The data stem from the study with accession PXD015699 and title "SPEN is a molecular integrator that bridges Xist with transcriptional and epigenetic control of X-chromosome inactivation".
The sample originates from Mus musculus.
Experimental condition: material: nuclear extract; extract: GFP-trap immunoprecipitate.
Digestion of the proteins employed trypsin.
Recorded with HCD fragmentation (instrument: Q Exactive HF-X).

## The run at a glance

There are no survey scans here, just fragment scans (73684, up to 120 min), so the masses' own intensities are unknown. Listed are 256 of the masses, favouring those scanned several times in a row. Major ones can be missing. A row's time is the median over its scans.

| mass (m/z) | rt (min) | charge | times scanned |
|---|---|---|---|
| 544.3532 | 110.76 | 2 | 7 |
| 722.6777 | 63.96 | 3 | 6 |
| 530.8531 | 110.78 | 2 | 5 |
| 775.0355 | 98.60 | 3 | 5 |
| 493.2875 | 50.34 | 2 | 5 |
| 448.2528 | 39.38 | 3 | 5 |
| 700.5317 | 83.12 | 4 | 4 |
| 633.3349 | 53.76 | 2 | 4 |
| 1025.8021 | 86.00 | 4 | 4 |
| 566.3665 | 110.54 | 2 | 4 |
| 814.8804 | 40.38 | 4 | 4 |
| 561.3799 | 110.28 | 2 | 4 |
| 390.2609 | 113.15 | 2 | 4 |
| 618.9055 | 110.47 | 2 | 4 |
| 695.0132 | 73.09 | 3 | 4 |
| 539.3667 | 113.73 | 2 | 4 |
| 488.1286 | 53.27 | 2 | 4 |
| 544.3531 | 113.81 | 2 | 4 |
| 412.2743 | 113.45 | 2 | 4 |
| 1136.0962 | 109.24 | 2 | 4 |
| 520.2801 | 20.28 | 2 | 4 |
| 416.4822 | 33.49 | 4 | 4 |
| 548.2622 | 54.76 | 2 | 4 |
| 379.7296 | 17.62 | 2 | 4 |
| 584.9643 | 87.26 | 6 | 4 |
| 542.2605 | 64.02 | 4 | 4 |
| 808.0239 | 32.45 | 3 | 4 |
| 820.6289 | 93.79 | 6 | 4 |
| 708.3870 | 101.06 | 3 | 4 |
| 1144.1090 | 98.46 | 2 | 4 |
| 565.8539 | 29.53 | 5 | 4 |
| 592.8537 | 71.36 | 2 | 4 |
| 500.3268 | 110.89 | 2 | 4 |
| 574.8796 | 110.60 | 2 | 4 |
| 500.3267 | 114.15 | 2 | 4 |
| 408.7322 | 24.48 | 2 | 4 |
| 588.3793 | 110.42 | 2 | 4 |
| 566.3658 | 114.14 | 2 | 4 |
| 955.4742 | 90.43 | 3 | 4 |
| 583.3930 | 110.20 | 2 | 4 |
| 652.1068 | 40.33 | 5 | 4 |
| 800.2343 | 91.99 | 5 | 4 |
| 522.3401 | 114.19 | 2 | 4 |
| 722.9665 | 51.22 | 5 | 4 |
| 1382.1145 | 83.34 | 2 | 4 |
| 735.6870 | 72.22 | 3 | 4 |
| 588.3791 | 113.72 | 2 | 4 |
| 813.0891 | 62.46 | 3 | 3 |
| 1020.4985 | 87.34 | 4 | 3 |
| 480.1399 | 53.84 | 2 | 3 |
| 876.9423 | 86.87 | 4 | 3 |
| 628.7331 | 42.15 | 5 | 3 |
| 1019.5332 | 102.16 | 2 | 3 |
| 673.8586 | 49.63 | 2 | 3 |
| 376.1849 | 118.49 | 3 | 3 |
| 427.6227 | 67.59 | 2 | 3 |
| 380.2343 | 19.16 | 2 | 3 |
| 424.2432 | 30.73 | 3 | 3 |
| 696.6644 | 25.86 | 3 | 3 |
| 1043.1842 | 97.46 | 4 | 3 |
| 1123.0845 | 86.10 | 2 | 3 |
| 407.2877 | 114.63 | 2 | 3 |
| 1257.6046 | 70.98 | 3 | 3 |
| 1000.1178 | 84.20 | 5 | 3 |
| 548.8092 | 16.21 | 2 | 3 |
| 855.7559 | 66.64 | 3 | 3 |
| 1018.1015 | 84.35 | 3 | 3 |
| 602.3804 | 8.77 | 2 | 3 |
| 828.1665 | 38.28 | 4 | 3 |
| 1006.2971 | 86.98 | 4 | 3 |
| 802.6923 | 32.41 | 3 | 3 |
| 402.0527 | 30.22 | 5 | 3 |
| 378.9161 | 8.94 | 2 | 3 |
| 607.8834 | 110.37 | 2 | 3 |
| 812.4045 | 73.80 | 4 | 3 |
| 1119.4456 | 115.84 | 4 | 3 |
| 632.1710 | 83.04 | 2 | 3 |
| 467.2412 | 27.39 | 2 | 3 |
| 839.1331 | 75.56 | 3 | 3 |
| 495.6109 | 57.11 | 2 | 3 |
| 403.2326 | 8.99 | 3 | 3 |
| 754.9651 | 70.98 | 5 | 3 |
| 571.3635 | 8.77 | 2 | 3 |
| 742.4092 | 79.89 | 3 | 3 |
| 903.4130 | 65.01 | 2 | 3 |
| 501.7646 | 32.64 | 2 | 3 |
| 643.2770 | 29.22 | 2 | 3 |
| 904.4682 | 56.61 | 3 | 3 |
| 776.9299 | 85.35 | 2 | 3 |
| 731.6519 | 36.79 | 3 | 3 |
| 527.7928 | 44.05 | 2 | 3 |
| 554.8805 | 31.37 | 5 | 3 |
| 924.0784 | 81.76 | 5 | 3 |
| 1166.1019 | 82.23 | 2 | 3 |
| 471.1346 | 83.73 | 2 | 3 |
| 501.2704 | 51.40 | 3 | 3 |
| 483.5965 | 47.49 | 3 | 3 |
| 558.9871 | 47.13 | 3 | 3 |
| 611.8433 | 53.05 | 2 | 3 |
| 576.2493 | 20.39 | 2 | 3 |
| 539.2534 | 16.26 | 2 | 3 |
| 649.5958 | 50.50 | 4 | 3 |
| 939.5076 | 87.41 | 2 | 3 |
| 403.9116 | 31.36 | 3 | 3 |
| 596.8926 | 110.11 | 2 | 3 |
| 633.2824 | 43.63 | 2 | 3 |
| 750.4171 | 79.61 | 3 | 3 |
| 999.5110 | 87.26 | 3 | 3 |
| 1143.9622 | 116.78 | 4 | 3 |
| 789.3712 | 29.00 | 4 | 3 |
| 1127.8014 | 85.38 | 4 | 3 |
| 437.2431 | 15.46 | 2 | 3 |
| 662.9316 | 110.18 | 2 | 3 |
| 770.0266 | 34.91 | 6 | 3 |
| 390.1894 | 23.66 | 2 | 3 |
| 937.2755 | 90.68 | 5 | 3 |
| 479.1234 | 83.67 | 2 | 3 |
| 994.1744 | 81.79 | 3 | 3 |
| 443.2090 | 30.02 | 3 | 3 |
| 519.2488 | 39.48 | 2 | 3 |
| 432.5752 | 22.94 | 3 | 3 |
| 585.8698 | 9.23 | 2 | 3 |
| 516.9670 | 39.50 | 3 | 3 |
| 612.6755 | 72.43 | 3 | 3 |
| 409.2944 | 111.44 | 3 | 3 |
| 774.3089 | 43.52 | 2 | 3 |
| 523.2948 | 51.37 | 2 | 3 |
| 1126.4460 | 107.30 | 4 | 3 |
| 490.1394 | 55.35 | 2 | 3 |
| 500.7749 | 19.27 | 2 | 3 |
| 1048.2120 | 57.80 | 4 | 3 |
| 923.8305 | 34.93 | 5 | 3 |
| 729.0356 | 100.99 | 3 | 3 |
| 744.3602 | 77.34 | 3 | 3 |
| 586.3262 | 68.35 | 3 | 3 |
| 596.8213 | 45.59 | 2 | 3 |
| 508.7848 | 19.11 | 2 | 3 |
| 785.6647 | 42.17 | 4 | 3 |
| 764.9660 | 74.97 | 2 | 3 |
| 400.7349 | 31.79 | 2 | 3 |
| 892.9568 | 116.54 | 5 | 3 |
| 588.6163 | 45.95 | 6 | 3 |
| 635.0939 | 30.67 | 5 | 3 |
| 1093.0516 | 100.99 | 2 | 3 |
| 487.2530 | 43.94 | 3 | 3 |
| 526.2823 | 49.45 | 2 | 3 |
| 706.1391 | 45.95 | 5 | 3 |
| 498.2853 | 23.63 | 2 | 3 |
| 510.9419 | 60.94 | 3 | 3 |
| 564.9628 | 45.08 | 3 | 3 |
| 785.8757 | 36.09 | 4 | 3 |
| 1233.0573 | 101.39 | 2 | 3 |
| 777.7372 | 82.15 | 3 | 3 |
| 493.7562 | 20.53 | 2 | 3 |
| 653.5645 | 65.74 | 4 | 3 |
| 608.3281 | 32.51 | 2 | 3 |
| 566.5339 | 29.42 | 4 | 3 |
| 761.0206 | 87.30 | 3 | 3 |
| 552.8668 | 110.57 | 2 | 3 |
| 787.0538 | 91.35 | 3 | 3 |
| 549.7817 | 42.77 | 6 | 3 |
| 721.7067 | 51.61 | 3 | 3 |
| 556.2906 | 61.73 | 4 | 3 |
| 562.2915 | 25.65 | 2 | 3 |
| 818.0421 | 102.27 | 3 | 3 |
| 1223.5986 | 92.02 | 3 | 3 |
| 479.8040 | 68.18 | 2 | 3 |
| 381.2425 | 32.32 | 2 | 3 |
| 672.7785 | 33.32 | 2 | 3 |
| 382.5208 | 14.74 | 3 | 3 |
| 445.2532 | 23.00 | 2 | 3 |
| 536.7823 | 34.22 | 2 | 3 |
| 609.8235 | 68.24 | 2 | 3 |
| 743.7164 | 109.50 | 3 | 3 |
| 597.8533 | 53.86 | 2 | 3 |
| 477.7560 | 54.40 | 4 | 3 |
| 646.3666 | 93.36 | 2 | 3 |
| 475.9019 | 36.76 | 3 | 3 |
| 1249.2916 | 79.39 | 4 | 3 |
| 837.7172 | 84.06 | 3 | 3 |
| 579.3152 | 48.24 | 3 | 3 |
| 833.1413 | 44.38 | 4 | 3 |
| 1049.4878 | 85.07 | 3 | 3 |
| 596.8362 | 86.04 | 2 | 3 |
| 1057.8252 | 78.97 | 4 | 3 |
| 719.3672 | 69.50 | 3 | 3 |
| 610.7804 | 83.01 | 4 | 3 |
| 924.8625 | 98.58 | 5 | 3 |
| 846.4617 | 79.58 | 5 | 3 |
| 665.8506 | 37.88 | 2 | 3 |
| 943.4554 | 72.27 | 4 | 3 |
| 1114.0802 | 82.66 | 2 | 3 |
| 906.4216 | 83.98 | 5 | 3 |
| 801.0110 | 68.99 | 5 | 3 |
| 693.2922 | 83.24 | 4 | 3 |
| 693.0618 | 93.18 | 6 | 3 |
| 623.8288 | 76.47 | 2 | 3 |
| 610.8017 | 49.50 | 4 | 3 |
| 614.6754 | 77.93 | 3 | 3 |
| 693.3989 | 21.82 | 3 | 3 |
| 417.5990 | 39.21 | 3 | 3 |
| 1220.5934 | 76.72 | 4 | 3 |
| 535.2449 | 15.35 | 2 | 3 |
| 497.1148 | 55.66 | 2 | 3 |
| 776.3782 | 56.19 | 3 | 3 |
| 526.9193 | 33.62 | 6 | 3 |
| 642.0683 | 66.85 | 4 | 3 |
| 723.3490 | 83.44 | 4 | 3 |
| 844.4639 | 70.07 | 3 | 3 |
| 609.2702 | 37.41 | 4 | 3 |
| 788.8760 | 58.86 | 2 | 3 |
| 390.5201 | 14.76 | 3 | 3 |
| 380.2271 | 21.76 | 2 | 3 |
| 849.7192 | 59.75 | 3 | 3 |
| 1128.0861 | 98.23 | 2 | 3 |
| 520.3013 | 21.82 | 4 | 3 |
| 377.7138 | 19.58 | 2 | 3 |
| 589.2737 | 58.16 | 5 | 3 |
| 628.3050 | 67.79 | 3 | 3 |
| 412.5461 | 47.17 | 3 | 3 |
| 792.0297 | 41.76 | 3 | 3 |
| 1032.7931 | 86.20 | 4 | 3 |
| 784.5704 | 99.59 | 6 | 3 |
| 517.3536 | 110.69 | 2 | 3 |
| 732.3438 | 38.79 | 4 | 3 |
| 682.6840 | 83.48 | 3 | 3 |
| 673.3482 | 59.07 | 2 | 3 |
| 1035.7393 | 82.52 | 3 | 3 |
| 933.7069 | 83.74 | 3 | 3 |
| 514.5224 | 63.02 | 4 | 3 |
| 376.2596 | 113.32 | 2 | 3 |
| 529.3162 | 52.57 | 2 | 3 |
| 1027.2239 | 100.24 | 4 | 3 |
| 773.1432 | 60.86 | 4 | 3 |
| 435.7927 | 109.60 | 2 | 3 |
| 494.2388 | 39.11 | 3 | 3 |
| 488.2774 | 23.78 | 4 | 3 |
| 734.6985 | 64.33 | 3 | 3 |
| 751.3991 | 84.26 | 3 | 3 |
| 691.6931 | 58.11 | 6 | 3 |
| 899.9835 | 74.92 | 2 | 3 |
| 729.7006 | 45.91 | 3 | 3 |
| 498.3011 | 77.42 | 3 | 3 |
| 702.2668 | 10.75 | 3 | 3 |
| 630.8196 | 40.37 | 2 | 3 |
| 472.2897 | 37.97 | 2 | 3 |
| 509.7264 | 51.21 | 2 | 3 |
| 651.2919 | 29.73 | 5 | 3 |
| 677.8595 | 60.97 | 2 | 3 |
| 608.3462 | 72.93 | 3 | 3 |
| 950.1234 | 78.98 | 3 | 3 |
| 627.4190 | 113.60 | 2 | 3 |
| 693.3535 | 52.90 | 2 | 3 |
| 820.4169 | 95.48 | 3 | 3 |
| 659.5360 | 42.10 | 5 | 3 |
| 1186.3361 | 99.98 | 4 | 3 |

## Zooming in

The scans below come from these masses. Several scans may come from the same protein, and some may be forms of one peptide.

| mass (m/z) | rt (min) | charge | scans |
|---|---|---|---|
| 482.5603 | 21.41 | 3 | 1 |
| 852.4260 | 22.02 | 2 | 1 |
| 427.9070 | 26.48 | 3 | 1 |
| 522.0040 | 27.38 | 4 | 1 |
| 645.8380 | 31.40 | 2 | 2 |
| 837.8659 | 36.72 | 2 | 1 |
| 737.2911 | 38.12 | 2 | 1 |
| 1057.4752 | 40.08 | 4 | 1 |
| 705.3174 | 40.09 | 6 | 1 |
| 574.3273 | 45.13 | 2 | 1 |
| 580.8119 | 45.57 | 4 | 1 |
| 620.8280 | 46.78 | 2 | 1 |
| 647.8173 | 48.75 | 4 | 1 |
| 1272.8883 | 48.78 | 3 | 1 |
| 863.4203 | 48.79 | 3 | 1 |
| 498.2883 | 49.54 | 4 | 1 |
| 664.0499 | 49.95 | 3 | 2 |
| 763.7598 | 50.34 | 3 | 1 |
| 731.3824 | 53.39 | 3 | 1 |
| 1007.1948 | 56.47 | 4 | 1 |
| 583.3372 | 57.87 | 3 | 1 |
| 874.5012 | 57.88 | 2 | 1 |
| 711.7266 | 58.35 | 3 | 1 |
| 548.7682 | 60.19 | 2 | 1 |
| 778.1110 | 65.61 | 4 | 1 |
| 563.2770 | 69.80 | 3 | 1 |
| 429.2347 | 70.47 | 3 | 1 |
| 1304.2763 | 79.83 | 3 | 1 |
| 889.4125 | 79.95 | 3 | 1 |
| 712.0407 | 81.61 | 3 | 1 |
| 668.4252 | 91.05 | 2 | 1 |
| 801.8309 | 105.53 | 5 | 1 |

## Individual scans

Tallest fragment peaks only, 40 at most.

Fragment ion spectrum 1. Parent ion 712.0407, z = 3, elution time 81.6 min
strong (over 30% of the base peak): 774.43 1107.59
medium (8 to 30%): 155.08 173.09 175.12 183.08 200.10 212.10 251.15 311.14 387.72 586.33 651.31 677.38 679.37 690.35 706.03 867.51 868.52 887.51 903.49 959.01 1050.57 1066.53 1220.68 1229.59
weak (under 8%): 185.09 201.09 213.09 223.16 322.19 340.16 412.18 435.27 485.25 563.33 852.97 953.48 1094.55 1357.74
Fragment annotation: y1 +R 175.12 | y2 +F 322.19 | y3 +L 435.27 | y4 +Q 563.33 | y5 +N 677.38 | y6 +P 774.43 | y6²⁺ 387.72 | y7 +L 887.51 | y8 +Y 1050.57 | y9 +G 1107.59 | y10 +L 1220.68 | y11 +H 1357.74 | y11²⁺ 679.37 | y14²⁺ +SFL 852.97 | y15²⁺ +T 903.49 | b2 +EA 201.09 | y16-NH3²⁺ 959.01 | b2-H2O 183.08 | b3-H2O 311.14 | b4-H2O 412.18 | b10-H2O 1066.53 | b11-H2O 1229.59 | a2 173.09 | precursor-H2O³⁺ 706.03 | int(AQ) 200.10 | int(PN) 212.10 | int(LH-CO) 223.16 | int(LH) 251.15 | int(PNQ) 340.16 | int(SFLH) 485.25
Ranking:
1. EAQTSFLHLGYLPNQLFR (confident)
Source protein: ATP-dependent RNA helicase DDX1 (Ddx1, Q91VR5)

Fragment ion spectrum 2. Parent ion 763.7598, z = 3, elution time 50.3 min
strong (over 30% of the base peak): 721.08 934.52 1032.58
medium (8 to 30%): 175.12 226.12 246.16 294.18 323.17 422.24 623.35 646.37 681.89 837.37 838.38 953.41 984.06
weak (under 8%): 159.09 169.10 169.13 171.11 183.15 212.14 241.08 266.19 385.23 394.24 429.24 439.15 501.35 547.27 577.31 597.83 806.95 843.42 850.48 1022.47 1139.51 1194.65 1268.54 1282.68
Fragment annotation: y1 +R 175.12 | y6²⁺ 385.23 | y11²⁺ 646.37 | y12²⁺ +A 681.89 | y14²⁺ +HI 806.95 | y15²⁺ +S 850.48 | y17²⁺ +PA 934.52 | y18²⁺ +V 984.06 | y19²⁺ +P 1032.58 | y20³⁺ +P 721.08 | b3 +AGP 226.12 | b4 +P 323.17 | b5 +V 422.24 | a5 394.24 | int(PA) 169.10 | int(PPV) 294.18 | int(PASHIA) 577.31
Ranking:
1. AGPPVPASHIAPTPVQPPMIRR (fairly confident)
Source protein: AT-rich interactive domain-containing protein 1A (Arid1a, A2BH40)

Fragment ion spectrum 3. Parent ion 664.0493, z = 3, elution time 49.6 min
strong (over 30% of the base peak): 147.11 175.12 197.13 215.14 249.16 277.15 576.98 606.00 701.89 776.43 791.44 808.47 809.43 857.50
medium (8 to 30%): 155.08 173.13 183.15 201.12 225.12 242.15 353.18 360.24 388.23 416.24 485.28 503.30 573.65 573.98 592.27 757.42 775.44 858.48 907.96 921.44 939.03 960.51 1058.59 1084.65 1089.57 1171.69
Fragment annotation: y1 +K 147.11 | y4 +NKN 503.30 | y7²⁺ +TQV 416.24 | y10 +GGL 1058.59 | y11 +I 1171.69 | y16²⁺ 857.50 | y17²⁺ +Y 939.03 | b2 +LY 277.15 | a2 249.16
Ranking:
1. LYVSVKEIGGLTQVNKNK (fairly confident)
Source protein: AT-rich interactive domain-containing protein 1A (Arid1a, A2BH40)

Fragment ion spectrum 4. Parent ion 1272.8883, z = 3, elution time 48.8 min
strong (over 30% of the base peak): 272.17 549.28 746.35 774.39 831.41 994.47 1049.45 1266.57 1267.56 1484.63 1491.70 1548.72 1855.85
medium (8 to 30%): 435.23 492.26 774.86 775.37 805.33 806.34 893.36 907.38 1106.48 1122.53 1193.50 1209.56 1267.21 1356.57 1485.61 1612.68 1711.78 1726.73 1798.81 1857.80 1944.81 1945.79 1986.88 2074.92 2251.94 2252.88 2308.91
Fragment annotation: y2 +PR 272.17 | y3 +Y 435.23 | y4 +G 492.26 | y5 +G 549.28 | y7 +PQ 774.39 | y8 +G 831.41 | y9 +Y 994.47 | y10 +Q 1122.53 | y11 +S 1209.56 | y12 +G 1266.57 | y14 +PQ 1491.70 | y14²⁺ 746.35 | y15 +G 1548.72 | y15²⁺ 774.86 | y16 +Y 1711.78 | y17 +S 1798.81 | y18 +G 1855.85 | y19 +M 1986.88 | b8-H2O 805.33 | b9-NH3 893.36 | b11-NH3 1049.45 | b12-NH3 1106.48 | b13-NH3 1193.50 | b14-NH3 1356.57 | b15-NH3 1484.63 | b16-NH3 1612.68 | b17-NH3 1726.73 | b18-NH3²⁺ 907.38 | precursor-NH3³⁺ 1267.21
Ranking:
1. QPSGGQMHSGVGSYQQNSMGSYGPQGSQYGPQGGYPR (fairly confident)
Source protein: AT-rich interactive domain-containing protein 1A (Arid1a, A2BH40)

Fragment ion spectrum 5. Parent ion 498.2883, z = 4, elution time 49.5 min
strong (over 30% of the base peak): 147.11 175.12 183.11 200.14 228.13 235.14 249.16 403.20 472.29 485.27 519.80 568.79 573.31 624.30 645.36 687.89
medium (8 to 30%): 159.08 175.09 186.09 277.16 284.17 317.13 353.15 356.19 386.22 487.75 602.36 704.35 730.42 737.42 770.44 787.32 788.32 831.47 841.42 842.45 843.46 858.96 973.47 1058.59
The same neutral mass as scan 3, in a different charge state and at about the same time. Recurring here: scan 3's b2, y1 and y10.
Fragment annotation: y1 +K 147.11 | y5 602.36 | y6 +Q 730.42 | y7 +T 831.47 | y10 +GGL 1058.59 | b2 +LY 277.16 | a2 249.16
Ranking:
1. LYVSVKEIGGLTQVNKNK (fairly confident)
Source protein: AT-rich interactive domain-containing protein 1A (Arid1a, A2BH40)

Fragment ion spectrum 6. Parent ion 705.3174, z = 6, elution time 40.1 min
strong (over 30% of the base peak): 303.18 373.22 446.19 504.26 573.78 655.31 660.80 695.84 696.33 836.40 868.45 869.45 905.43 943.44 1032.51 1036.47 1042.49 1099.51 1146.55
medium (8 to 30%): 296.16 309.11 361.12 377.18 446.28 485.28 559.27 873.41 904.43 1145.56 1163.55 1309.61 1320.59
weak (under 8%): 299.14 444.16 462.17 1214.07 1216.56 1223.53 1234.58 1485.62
Fragment annotation: y2 +QR 303.18 | y14²⁺ 836.40 | y31³⁺ 1163.55 | b3 +NDM 361.12 | b4 +T 462.17 | b12 1485.62 | b4-H2O 444.16
Ranking:
1. NDMTYNYANRQNTGSATQGPAYHGVNRTDEMLHTDQR (tentative)
Source protein: AT-rich interactive domain-containing protein 1A (Arid1a, A2BH40), if the peptide is right

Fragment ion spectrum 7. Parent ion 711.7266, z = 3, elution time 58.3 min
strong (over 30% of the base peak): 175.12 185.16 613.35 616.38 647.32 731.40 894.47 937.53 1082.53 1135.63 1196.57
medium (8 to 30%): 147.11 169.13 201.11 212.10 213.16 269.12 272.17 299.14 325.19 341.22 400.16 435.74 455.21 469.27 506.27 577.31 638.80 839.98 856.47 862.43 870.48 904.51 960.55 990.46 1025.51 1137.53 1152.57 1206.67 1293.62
Fragment annotation: y1 +R 175.12 | y5 613.35 | y8 +PVQ 937.53 | y8²⁺ 469.27 | y10 +PT 1135.63 | y11 +A 1206.67 | y16²⁺ 856.47
Ranking:
1. AGPPVPASHIAPTPVQPPMIR (fairly confident)
Source protein: AT-rich interactive domain-containing protein 1A (Arid1a, A2BH40)

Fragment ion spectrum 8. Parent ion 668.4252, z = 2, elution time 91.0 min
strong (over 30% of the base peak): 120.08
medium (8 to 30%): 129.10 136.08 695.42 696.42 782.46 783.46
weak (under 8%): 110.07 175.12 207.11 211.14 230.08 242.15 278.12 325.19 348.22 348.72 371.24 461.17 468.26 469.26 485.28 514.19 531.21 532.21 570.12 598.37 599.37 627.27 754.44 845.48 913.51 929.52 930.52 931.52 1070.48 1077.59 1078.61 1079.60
Fragment annotation: no ion series assigned
Ranking: unassigned

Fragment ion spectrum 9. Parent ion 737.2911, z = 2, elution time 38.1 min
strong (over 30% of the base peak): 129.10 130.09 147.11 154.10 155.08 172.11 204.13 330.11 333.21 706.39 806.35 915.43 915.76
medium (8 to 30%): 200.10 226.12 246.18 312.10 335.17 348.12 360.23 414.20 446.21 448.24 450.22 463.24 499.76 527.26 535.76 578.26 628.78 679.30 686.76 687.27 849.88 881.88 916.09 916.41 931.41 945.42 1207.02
Fragment annotation: y1 +K 147.11 | y2 +G 204.13 | y3 +M 335.17 | y4 +Q 463.24 | y5 +D 578.26 | y7 +PM 806.35 | y12²⁺ 686.76 | y1-H2O 129.10 | y1-NH3 130.09 | y4-NH3 446.21
Ranking:
1. TPQS[Phospho]SSPMDQMGK (doubtful)
2. TPQSS[Phospho]SPMDQMGK (doubtful)
3. TPQSSS[Phospho]PMDQMGK (doubtful)
The doubt is over which residue is modified.
Source protein: AT-rich interactive domain-containing protein 1A (Arid1a, A2BH40)

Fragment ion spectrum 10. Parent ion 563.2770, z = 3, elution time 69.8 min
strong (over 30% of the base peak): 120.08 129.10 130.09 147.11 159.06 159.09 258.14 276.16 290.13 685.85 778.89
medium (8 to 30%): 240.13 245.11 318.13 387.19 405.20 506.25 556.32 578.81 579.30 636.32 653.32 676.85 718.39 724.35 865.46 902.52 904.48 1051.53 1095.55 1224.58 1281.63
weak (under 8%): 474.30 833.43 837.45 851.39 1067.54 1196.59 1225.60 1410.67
Fragment annotation: y1 +K 147.11 | y2 +E 276.16 | y3 +E 405.20 | y4 +T 506.25 | y5 +F 653.32 | y6 +A 724.35 | y9²⁺ +RYL 578.81 | y10²⁺ +D 636.32 | y11²⁺ +V 685.85 | y12²⁺ +W 778.89 | b2 +MW 318.13 | b6 851.39 | y1-H2O 129.10 | y1-NH3 130.09 | y2-H2O 258.14 | y3-H2O 387.19 | y4-NH3²⁺ 245.11 | y11-H2O²⁺ 676.85 | a2 290.13 | imm(F) 120.08 | imm(W) 159.09
Ranking:
1. MWVDRYLAFTEEK (confident)
Source protein: AT-rich interactive domain-containing protein 1A (Arid1a, A2BH40)

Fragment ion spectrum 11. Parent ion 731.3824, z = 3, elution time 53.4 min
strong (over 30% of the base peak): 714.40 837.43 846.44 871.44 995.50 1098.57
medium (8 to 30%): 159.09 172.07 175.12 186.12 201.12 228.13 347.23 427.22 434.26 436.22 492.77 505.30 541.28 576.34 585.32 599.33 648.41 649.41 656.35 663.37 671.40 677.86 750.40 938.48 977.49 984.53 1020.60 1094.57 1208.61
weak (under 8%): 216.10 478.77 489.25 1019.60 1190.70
Fragment annotation: y3 +SLK 347.23 | y4 +S 434.26 | y5 +A 505.30 | y6 +A 576.34 | y7 +S 663.37 | y8 +S 750.40 | y9 +S 837.43 | y10 +T 938.48 | y11 +G 995.50 | y12 +V 1094.57 | y13 +N 1208.61 | b4 585.32 | b5 +A 656.35 | b7 +TN 871.44 | b7²⁺ 436.22 | b8 +L 984.53 | b8²⁺ 492.77 | b9 +N 1098.57 | b10²⁺ +V 599.33 | y11-H2O 977.49 | y11-H2O²⁺ 489.25 | b7-H2O²⁺ 427.22 | b9-NH3²⁺ 541.28 | int(SL) 201.12 | int(TN) 216.10 | int(NL) 228.13 | imm(W) 159.09
Ranking:
1. WRELATNLNVGTSSSAASSLK (confident)
Source protein: AT-rich interactive domain-containing protein 1A (Arid1a, A2BH40) (or a close relative)

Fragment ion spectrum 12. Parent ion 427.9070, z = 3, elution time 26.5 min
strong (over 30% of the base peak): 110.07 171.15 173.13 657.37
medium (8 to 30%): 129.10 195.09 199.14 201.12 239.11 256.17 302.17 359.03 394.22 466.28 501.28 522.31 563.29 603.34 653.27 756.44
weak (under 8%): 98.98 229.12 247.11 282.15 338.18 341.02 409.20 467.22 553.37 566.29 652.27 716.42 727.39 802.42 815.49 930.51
Fragment annotation: y3 +YRK 466.28 | y4 +H 603.34 | y4²⁺ 302.17 | y5 +I 716.42 | y6 +V 815.49 | y7 +D 930.51 | y8²⁺ +I 522.31 | y9³⁺ +H 394.22 | b2 +TH 239.11 | b5 +IDV 566.29 | y1-H2O 129.10 | imm(H) 110.07
Ranking:
1. THIDVIHYRK (confident)
Source protein: DNA replication licensing factor MCM4 (Mcm4, P49717)

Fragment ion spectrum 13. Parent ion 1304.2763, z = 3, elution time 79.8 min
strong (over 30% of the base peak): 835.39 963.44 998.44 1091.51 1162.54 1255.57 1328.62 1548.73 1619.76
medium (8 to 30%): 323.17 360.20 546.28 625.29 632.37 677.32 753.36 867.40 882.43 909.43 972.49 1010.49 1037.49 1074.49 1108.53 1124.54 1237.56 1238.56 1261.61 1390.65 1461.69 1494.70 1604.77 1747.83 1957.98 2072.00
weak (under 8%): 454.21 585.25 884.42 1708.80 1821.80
Fragment annotation: y3 +QGR 360.20 | y4 +W 546.28 | y5 +M 677.32 | y7 +GT 835.39 | y8 +Q 963.44 | y9 +Q 1091.51 | y10 +A 1162.54 | y11 +V 1261.61 | y12 +E 1390.65 | y13 +A 1461.69 | y14 +S 1548.73 | y15 +A 1619.76 | y16 +Q 1747.83 | y18 +PI 1957.98 | y20 +GG 2072.00 | y25²⁺ 1328.62 | b10 882.43 | b11 +Q 1010.49 | b12 +N 1124.54 | b13 +M 1255.57 | b17 1708.80 | y9-NH3 1074.49 | b13-H2O 1237.56 | b13-NH3 1238.56 | b18-H2O 1821.80 | int(PPQ) 323.17 | int(MPPQ) 454.21 | int(PPQMM) 585.25
Ranking:
1. VSAPPGSSAQQNMPPQMMGGPIQASAEVAQQGTMWQGR (confident)
Source protein: AT-rich interactive domain-containing protein 1A (Arid1a, A2BH40)

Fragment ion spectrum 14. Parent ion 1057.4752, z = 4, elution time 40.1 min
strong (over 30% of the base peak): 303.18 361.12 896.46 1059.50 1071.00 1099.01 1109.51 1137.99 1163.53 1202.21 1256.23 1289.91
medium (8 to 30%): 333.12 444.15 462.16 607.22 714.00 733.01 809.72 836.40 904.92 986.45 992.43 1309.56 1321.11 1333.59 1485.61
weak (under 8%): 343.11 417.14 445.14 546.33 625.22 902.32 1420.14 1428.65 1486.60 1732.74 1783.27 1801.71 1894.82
Fragment annotation: y2 +QR 303.18 | y14²⁺ 836.40 | y15²⁺ +H 904.92 | y16²⁺ +Y 986.45 | y18³⁺ +PA 714.00 | y19²⁺ +G 1099.01 | y19³⁺ 733.01 | y24²⁺ 1321.11 | y26²⁺ +NT 1428.65 | y31³⁺ 1163.53 | b3 +NDM 361.12 | b4 +T 462.16 | b5 +Y 625.22 | b7 +NY 902.32 | b12 1485.61 | y26-NH3²⁺ 1420.14 | b3-H2O 343.11 | b4-H2O 444.15 | b4-NH3 445.14 | b5-H2O 607.22 | a3 333.12
Ranking:
1. NDMTYNYANRQNTGSATQGPAYHGVNRTDEMLHTDQR (fairly confident)
Source protein: AT-rich interactive domain-containing protein 1A (Arid1a, A2BH40)

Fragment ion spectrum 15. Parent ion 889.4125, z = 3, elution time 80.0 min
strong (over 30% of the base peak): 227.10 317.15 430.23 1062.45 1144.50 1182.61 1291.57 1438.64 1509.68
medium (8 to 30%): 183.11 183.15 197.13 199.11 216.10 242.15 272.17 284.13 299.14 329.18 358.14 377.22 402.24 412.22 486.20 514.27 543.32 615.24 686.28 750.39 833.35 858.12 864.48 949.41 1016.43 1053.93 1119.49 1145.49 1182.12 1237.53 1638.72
Fragment annotation: y3 +TTR 377.22 | y4 +H 514.27 | y16²⁺ 949.41 | y18²⁺ +PE 1062.45 | b3 +TSQ 317.15 | b4 +L 430.23 | b5 +I 543.32 | b20²⁺ 1145.49 | y18-NH3²⁺ 1053.93 | b3-H2O 299.14 | b4-H2O 412.22 | b22-H2O²⁺ 1237.53 | a4 402.24 | int(PE-CO) 199.11 | int(SQ) 216.10 | int(PE) 227.10 | int(QL) 242.15 | int(SQL) 329.18
Ranking:
1. TSQLIPEM[Oxidation]QE[Dehydrated]AFFQCQVCAHTTR (doubtful)
Source protein: DNA replication licensing factor MCM4 (Mcm4, P49717), if the peptide is right

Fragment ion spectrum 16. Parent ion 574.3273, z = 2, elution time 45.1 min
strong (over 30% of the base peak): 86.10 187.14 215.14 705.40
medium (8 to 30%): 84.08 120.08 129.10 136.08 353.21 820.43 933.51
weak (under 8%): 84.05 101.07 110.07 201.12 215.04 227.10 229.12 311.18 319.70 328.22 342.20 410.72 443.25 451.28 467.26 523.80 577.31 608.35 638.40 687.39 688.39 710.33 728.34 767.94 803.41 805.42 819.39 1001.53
Fragment annotation: y5 608.35 | y6 +P 705.40 | y6²⁺ 353.21 | y7 +D 820.43 | y7²⁺ 410.72 | y8 +L 933.51 | y8²⁺ 467.26 | y9²⁺ +L 523.80 | b2 +TL 215.14 | b3 +L 328.22 | b4 +D 443.25 | y1-H2O 129.10 | y6-H2O 687.39 | y7-NH3 803.41 | a2 187.14 | int(LD-CO) 201.12 | int(LD) 229.12 | int(PGR) 311.18 | int(LLD) 342.20 | imm(K-NH3) 84.08 | imm(L/I) 86.10 | imm(F) 120.08
Ranking:
1. TLLDPGRFTK (confident)
Source protein: AT-rich interactive domain-containing protein 1A (Arid1a, A2BH40)

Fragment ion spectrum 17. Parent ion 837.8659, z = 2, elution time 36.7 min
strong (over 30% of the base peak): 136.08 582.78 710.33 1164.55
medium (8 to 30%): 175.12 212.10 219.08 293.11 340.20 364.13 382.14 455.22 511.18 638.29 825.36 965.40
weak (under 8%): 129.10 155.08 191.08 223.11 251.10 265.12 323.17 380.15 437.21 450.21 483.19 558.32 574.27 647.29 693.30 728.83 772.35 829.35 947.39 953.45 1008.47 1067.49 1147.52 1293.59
Fragment annotation: y1 +R 175.12 | y4 +GSM 450.21 | y6 +PY 710.33 | y7 +D 825.36 | y8 +K 953.45 | y9 +N 1067.49 | y10 +P 1164.55 | y10²⁺ 582.78 | y11 +E 1293.59 | y11²⁺ 647.29 | y12²⁺ +Y 728.83 | y13²⁺ +S 772.35 | b2 +MS 219.08 | b3 +Y 382.14 | b4 +E 511.18 | b8 965.40 | y6-NH3 693.30 | y10-NH3 1147.52 | y10-NH3²⁺ 574.27 | y11-H2O²⁺ 638.29 | b3-H2O 364.13 | b8-H2O 947.39 | a2 191.08 | a4 483.19 | precursor-NH3²⁺ 829.35 | int(PN) 212.10 | int(SY-CO) 223.11 | int(SY) 251.10 | int(YE-CO) 265.12 | int(YE) 293.11 | int(PNK) 340.20 | int(SYE) 380.15 | int(PNKD) 455.22 | imm(Y) 136.08
Ranking:
1. MSYEPNKDPYGSMR (confident)
Source protein: AT-rich interactive domain-containing protein 1A (Arid1a, A2BH40)

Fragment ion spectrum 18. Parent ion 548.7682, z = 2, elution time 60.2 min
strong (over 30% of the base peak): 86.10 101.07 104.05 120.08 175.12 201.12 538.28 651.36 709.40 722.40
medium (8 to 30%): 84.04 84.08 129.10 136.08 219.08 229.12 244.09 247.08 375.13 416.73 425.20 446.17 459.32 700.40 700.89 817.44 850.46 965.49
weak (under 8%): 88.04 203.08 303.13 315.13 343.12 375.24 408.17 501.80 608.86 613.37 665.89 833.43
Fragment annotation: y1 +R 175.12 | y3 +FC 425.20 | y4 +I 538.28 | y5 +I 651.36 | y6 +A 722.40 | y7 +Q 850.46 | y8 +D 965.49 | b2 +MD 247.08 | b3 +Q 375.13 | b4 +A 446.17 | y3-NH3 408.17 | y7-NH3 833.43 | a2 219.08 | int(DQ) 244.09 | int(DQA) 315.13 | imm(Q-NH3) 84.04 | imm(L/I) 86.10 | imm(D) 88.04 | imm(Q) 101.07 | imm(M) 104.05 | imm(F) 120.08
Ranking:
1. MDQAIIFCR (confident)
Source protein: ATP-dependent RNA helicase DDX1 (Ddx1, Q91VR5)

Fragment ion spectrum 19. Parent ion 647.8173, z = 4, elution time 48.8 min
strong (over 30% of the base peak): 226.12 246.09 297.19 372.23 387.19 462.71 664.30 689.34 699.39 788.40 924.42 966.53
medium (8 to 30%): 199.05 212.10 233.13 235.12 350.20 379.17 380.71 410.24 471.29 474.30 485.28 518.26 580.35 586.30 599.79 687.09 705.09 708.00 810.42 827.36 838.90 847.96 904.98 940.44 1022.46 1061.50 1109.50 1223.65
Fragment annotation: y6 664.30 | y7 +Y 827.36 | y8 +P 924.42 | y8²⁺ 462.71 | y14²⁺ 838.90 | y19²⁺ 1061.50 | y19³⁺ 708.00 | int(GPG) 212.10 | int(AGP) 226.12
Ranking:
1. AAGPGLGSVAMGPR[Methyl]QHYPYGGPYDR (doubtful)
Source protein: AT-rich interactive domain-containing protein 1A (Arid1a, A2BH40), if the peptide is right

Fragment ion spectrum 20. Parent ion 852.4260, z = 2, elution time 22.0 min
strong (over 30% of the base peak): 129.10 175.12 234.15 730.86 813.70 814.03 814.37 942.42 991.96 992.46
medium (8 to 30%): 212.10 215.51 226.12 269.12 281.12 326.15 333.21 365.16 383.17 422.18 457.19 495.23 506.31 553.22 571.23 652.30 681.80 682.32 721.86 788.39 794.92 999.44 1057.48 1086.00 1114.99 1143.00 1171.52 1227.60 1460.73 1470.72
Fragment annotation: y2 +SK 234.15 | y3 +V 333.21 | y13 1460.73 | y13²⁺ 730.86 | y14²⁺ +K 794.92 | b13 1470.72 | y1-H2O 129.10 | y13-H2O²⁺ 721.86 | b2-H2O 226.12
Ranking:
1. DKPSSENNEEKLVSK (fairly confident)
Source protein: AT-rich interactive domain-containing protein 1A (Arid1a, A2BH40)
Likely co-fragmented peptide: GGPGGGGMVGGGGHRPHEGPGGSMGSGHR, 3+, precursor 851.71. Ions: y1 175.12 | b3 212.10 | b4 269.12 | b5 326.15 | b6 383.17 | b8 571.23 | y10 942.42

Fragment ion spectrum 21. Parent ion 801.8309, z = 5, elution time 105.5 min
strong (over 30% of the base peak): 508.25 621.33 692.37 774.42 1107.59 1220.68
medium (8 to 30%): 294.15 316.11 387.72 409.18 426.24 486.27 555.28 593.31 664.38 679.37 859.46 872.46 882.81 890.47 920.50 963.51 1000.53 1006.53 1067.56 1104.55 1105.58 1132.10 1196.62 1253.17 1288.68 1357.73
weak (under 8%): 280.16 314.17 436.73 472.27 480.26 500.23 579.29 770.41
Relative to scan 1, the neutral mass is about 1871.02 Da heavier. The peaks in common include that scan's y6, y6²⁺, y9, y10, y11 and y11²⁺.
Fragment annotation: y6 774.42 | y6²⁺ 387.72 | y9 +GYL 1107.59 | y10 +L 1220.68 | y11 +H 1357.73 | y11²⁺ 679.37 | y18²⁺ 1067.56 | y23³⁺ 882.81 | y24³⁺ +L 920.50 | y25³⁺ +E 963.51 | b3 +GHV 294.15 | b4 +D 409.18 | b5 +V 508.25 | b6 +L 621.33 | b7 +A 692.37 | b9 +PT 890.47 | b17²⁺ 872.46 | b9-H2O²⁺ 436.73 | b10-H2O²⁺ 486.27 | a7 664.38 | int(VDV) 314.17 | int(PTVQ) 426.24 | int(PTVQE) 555.28
Ranking:
1. GHVDVLAPTVQELAALEKEAQTSFLHLGYLPNQLFR (fairly confident)
Source protein: ATP-dependent RNA helicase DDX1 (Ddx1, Q91VR5)

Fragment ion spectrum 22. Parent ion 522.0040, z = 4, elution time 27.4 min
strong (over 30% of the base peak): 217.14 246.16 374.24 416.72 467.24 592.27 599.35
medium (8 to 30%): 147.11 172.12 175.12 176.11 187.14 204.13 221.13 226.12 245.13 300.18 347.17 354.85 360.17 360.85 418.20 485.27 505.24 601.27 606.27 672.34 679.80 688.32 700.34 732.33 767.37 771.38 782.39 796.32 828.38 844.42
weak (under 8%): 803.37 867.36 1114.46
Fragment annotation: y1 +K 147.11 | y2 +G 204.13 | y4 +GL 374.24 | y6 +PQ 599.35 | y6²⁺ 300.18 | b2 +ML 245.13 | b12²⁺ 679.80 | y5-NH3 485.27 | b11-H2O²⁺ 606.27 | a2 217.14
Ranking:
1. MLEEKDHSASTEQPQGLGK (fairly confident)
Source protein: Zinc finger CCCH-type antiviral protein 1-like (Zc3hav1l, Q8BFR1)

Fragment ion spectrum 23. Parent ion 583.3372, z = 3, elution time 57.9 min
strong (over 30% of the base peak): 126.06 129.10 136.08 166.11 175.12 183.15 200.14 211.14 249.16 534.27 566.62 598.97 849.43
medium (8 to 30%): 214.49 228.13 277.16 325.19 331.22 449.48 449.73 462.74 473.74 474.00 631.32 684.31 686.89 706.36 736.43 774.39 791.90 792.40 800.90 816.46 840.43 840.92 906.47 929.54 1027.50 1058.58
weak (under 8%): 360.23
Relative to scan 5, this peptide measures about 242.13 Da lighter. Shared peaks include scan 5's b2. Shifted by that mass: that scan's y5 to 360.23 (y3 here), y10 to 816.46 (y8 here).
Fragment annotation: y3 +VNK 360.23 | y8 816.46 | y9 +I 929.54 | y10 +E 1058.58 | y13²⁺ +SVK 686.89 | y14²⁺ +V 736.43 | b2 +LY 277.16 | y1-H2O 129.10 | a2 249.16 | imm(Y) 136.08
Ranking:
1. LYVSVKEIGGLTQVNK (fairly confident)
Source protein: AT-rich interactive domain-containing protein 1A (Arid1a, A2BH40)

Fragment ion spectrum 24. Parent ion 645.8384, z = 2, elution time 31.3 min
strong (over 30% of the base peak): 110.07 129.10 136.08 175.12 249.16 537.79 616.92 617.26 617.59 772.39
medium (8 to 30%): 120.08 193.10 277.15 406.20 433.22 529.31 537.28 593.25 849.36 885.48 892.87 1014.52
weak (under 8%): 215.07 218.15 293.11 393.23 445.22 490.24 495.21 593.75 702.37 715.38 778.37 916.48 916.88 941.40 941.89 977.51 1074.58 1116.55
Fragment annotation: y4 529.31 | y6 +GE 715.38 | y7 +G 772.39 | y8 +L 885.48 | y9 +E 1014.52 | b2 +LY 277.15 | b3 +E 406.20 | y1-H2O 129.10 | a2 249.16 | imm(Y) 136.08
Ranking:
1. LYELGGEPERK (confident)
Source protein: AT-rich interactive domain-containing protein 1A (Arid1a, A2BH40)

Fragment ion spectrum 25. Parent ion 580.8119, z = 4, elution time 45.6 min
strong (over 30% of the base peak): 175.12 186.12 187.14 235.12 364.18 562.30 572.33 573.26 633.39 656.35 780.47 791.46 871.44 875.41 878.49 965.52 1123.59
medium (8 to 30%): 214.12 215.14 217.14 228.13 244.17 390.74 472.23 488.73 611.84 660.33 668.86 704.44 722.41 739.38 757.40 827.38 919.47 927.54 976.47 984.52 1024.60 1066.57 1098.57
Against scan 11, this peptide measures about 128.09 Da heavier. Shared peaks include scan 11's b5, b7, b8 and b9. Shifted by that mass: that scan's y5 to 633.39 (y6 here), y6 to 704.44 (y7 here), y7 to 791.46 (y8 here), y8 to 878.49 (y9 here), y9 to 965.52 (y10 here).
Fragment annotation: y6 633.39 | y7 +A 704.44 | y8 +S 791.46 | y9 +S 878.49 | y10 +S 965.52 | y11 +T 1066.57 | y12 +G 1123.59 | y12²⁺ 562.30 | y13²⁺ +V 611.84 | y14²⁺ +N 668.86 | b3 +WRE 472.23 | b5 +LA 656.35 | b6 +T 757.40 | b7 +N 871.44 | b8 +L 984.52 | b9 +N 1098.57 | b6-H2O 739.38 | int(NV-CO) 186.12 | int(NV) 214.12 | int(NL) 228.13
Ranking:
1. WRELATNLNVGTSSSAASSLKK (confident)
Source protein: AT-rich interactive domain-containing protein 1A (Arid1a, A2BH40) (or a close relative)

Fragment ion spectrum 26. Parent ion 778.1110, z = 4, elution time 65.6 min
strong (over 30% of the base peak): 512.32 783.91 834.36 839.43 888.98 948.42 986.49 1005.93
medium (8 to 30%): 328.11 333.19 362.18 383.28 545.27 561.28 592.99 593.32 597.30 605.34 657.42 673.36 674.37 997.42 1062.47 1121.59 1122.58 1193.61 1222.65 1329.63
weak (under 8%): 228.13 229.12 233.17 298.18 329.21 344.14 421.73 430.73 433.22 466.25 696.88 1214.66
Fragment annotation: no ion series assigned
Ranking: not identified

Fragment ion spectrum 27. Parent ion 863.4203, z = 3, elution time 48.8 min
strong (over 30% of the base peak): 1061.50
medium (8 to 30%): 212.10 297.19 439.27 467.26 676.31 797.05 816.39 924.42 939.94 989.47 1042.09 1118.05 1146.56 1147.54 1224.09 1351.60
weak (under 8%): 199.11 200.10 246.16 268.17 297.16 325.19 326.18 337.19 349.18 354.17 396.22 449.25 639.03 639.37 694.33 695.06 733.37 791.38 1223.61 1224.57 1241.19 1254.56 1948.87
Fragment annotation: no ion series assigned
Ranking: none found

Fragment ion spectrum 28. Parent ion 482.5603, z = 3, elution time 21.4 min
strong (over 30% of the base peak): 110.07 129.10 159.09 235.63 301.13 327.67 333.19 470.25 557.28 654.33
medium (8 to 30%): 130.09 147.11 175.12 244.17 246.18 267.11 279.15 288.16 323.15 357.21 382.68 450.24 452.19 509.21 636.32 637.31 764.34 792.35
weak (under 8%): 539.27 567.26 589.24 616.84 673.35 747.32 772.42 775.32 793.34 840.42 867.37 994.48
Fragment annotation: y1 +R 175.12 | y3 +GT 333.19 | y4 +H 470.25 | y4²⁺ 235.63 | y5 +S 557.28 | y6 +P 654.33 | y6²⁺ 327.67 | y7 +W 840.42 | y9 +GP 994.48 | b3 +ANH 323.15 | b4 +E 452.19 | b5 +G 509.21 | b7 +PW 792.35 | y5-H2O 539.27 | y6-H2O 636.32 | y6-NH3 637.31 | b6-NH3 589.24 | b7-NH3 775.32 | int(HE) 267.11 | imm(H) 110.07 | imm(W) 159.09
Ranking:
1. ANHEGPWPSHGTR (confident)
Source protein: AT-rich interactive domain-containing protein 1A (Arid1a, A2BH40)

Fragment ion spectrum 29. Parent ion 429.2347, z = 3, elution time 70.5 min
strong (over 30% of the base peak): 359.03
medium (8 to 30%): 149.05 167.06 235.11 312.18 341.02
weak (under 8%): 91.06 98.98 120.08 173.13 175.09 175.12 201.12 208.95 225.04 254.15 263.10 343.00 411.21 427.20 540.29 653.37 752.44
Fragment annotation: y1 +R 175.12 | y2 +H 312.18 | y3 +D 427.20 | y4 +L 540.29 | y5 +L 653.37 | y6 +V 752.44 | b2 +DF 263.10 | a2 235.11 | imm(F) 120.08
Ranking:
1. DFASIVLLDHR (confident)
Source protein: ATP-dependent DNA helicase DDX11 (Ddx11, Q6AXC6)

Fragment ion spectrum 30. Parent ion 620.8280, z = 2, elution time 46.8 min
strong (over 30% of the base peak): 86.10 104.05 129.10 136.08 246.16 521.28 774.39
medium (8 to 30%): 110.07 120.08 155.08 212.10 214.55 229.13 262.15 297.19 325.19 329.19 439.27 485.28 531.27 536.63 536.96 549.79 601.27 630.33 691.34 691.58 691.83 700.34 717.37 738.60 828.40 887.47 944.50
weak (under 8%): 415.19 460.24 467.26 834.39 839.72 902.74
Fragment annotation: y3 +GPR 329.19 | y4 +M 460.24 | y5 +A 531.27 | y6 +V 630.33 | y7 +S 717.37 | y8 +G 774.39 | y9 +L 887.47 | y10 +G 944.50 | y11²⁺ +P 521.28 | y12²⁺ +G 549.79 | b6 467.26 | y7-NH3 700.34 | a6 439.27 | int(GP) 155.08 | int(GPG) 212.10 | int(GPGL) 325.19 | imm(L/I) 86.10 | imm(M) 104.05
Ranking:
1. AAGPGLGSVAMGPR (confident)
Source protein: AT-rich interactive domain-containing protein 1A (Arid1a, A2BH40)

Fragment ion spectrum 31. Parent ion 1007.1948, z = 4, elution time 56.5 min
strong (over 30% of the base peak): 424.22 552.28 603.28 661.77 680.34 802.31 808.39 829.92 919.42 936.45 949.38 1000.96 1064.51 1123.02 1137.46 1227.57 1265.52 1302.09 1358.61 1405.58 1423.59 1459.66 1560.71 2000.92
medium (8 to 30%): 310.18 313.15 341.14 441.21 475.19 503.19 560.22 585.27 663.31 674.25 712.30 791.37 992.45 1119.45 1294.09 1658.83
Fragment annotation: y2 +YK 310.18 | y3 +N 424.22 | y4 +Q 552.28 | y5 +Q 680.34 | y6 +Q 808.39 | y7 +Q 936.45 | y8 +Q 1064.51 | y9 +Y 1227.57 | y10 +M 1358.61 | y11 +T 1459.66 | y12 +T 1560.71 | y16 2000.92 | y16²⁺ 1000.96 | y18²⁺ +PF 1123.02 | y22²⁺ 1302.09 | b4 503.19 | b6 +GN 674.25 | b7 +Q 802.31 | b8 +F 949.38 | b8²⁺ 475.19 | b10 +ST 1137.46 | b11 +Q 1265.52 | b12²⁺ +G 661.77 | b13 +T 1423.59 | b13²⁺ 712.30 | y5-NH3 663.31 | y6-NH3 791.37 | y7-NH3 919.42 | y16-NH3²⁺ 992.45 | b10-H2O 1119.45 | b13-H2O 1405.58 | int(PSQ) 313.15 | int(PSQQ) 441.21 | int(PSSSPF) 603.28
Ranking:
1. HDSYGNQFSTQGTPSSSPFPSQQTTMYQQQQQNYK (confident)
Source protein: AT-rich interactive domain-containing protein 1A (Arid1a, A2BH40)

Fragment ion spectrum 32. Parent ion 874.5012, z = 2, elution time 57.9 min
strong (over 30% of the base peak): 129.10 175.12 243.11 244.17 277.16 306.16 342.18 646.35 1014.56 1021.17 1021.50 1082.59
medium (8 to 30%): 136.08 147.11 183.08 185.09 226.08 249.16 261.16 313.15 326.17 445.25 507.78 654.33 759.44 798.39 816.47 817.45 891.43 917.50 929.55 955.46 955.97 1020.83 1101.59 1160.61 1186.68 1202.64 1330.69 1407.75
The same neutral mass as scan 23, in a different charge state and at about the same time. Recurring here: that scan's b2, y8 and y9.
Fragment annotation: y1 +K 147.11 | y2 +N 261.16 | y7 759.44 | y8 +G 816.47 | y9 +I 929.55 | y11 +KE 1186.68 | b2 +LY 277.16 | y1-H2O 129.10 | b4-H2O 445.25 | a2 249.16 | imm(Y) 136.08
Ranking:
1. LYVSVKEIGGLTQVNK (fairly confident)
Source protein: AT-rich interactive domain-containing protein 1A (Arid1a, A2BH40)

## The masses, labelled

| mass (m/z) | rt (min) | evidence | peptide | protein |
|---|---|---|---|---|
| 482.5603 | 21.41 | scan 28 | ANHEGPWPSHGTR | Arid1a |
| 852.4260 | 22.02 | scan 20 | DKPSSENNEEKLVSK | Arid1a |
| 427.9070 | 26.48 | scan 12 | THIDVIHYRK | Mcm4 |
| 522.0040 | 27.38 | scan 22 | MLEEKDHSASTEQPQGLGK | Zc3hav1l |
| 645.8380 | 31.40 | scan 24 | LYELGGEPERK | Arid1a |
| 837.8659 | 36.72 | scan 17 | MSYEPNKDPYGSMR | Arid1a |
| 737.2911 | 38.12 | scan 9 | TPQS[Phospho]SSPMDQMGK (site uncertain) | Arid1a |
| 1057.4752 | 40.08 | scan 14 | NDMTYNYANRQNTGSATQGPAYHGVNRTDEMLHTDQR | Arid1a |
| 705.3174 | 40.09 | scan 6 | NDMTYNYANRQNTGSATQGPAYHGVNRTDEMLHTDQR (uncertain) | Arid1a, if the peptide is right |
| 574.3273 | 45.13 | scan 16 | TLLDPGRFTK | Arid1a |
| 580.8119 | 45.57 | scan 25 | WRELATNLNVGTSSSAASSLKK | Arid1a (or a close relative) |
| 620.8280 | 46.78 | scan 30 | AAGPGLGSVAMGPR | Arid1a |
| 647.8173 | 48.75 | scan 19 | AAGPGLGSVAMGPR[Methyl]QHYPYGGPYDR (only a guess) | Arid1a, if the peptide is right |
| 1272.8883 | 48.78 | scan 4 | QPSGGQMHSGVGSYQQNSMGSYGPQGSQYGPQGGYPR | Arid1a |
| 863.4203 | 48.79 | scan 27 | unassigned | - |
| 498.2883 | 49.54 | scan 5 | LYVSVKEIGGLTQVNKNK | Arid1a |
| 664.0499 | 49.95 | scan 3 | LYVSVKEIGGLTQVNKNK | Arid1a |
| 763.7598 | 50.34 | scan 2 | AGPPVPASHIAPTPVQPPMIRR | Arid1a |
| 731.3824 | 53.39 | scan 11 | WRELATNLNVGTSSSAASSLK | Arid1a (or a close relative) |
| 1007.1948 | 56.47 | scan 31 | HDSYGNQFSTQGTPSSSPFPSQQTTMYQQQQQNYK | Arid1a |
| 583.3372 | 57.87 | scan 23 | LYVSVKEIGGLTQVNK | Arid1a |
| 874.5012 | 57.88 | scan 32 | LYVSVKEIGGLTQVNK | Arid1a |
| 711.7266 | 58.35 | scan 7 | AGPPVPASHIAPTPVQPPMIR | Arid1a |
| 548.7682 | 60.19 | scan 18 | MDQAIIFCR | Ddx1 |
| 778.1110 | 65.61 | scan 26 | unassigned | - |
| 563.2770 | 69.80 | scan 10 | MWVDRYLAFTEEK | Arid1a |
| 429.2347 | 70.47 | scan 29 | DFASIVLLDHR | Ddx11 |
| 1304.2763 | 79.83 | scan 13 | VSAPPGSSAQQNMPPQMMGGPIQASAEVAQQGTMWQGR | Arid1a |
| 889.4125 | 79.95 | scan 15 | TSQLIPEM[Oxidation]QE[Dehydrated]AFFQCQVCAHTTR (only a guess) | Mcm4, if the peptide is right |
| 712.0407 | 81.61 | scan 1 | EAQTSFLHLGYLPNQLFR | Ddx1 |
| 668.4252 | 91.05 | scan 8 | unassigned | - |
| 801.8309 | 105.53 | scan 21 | GHVDVLAPTVQELAALEKEAQTSFLHLGYLPNQLFR | Ddx1 |

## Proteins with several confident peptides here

- Scans 1, 18 and 21: 3 peptides of ATP-dependent RNA helicase DDX1 (Ddx1, Q91VR5). These scans cover residues 506-514 and 703-738 of its 740 residues.
- Scans 2, 3, 4, 5, 7, 9, 10, 11, 13, 14, 16, 17, 20, 23, 24, 25, 28, 30, 31 and 32: 18 peptides of AT-rich interactive domain-containing protein 1A (Arid1a, A2BH40). These scans cover residues 379-391, 776-812, 1012-1035, 1055-1072, 1074-1095, 1225-1238, 1264-1277, 1337-1371, 1465-1552, 1617-1638, 1744-1753 and 1792-1806 of its 2283 residues. 2 of the peptides could also come from a close relative. Scans 6 and 19 may belong here too.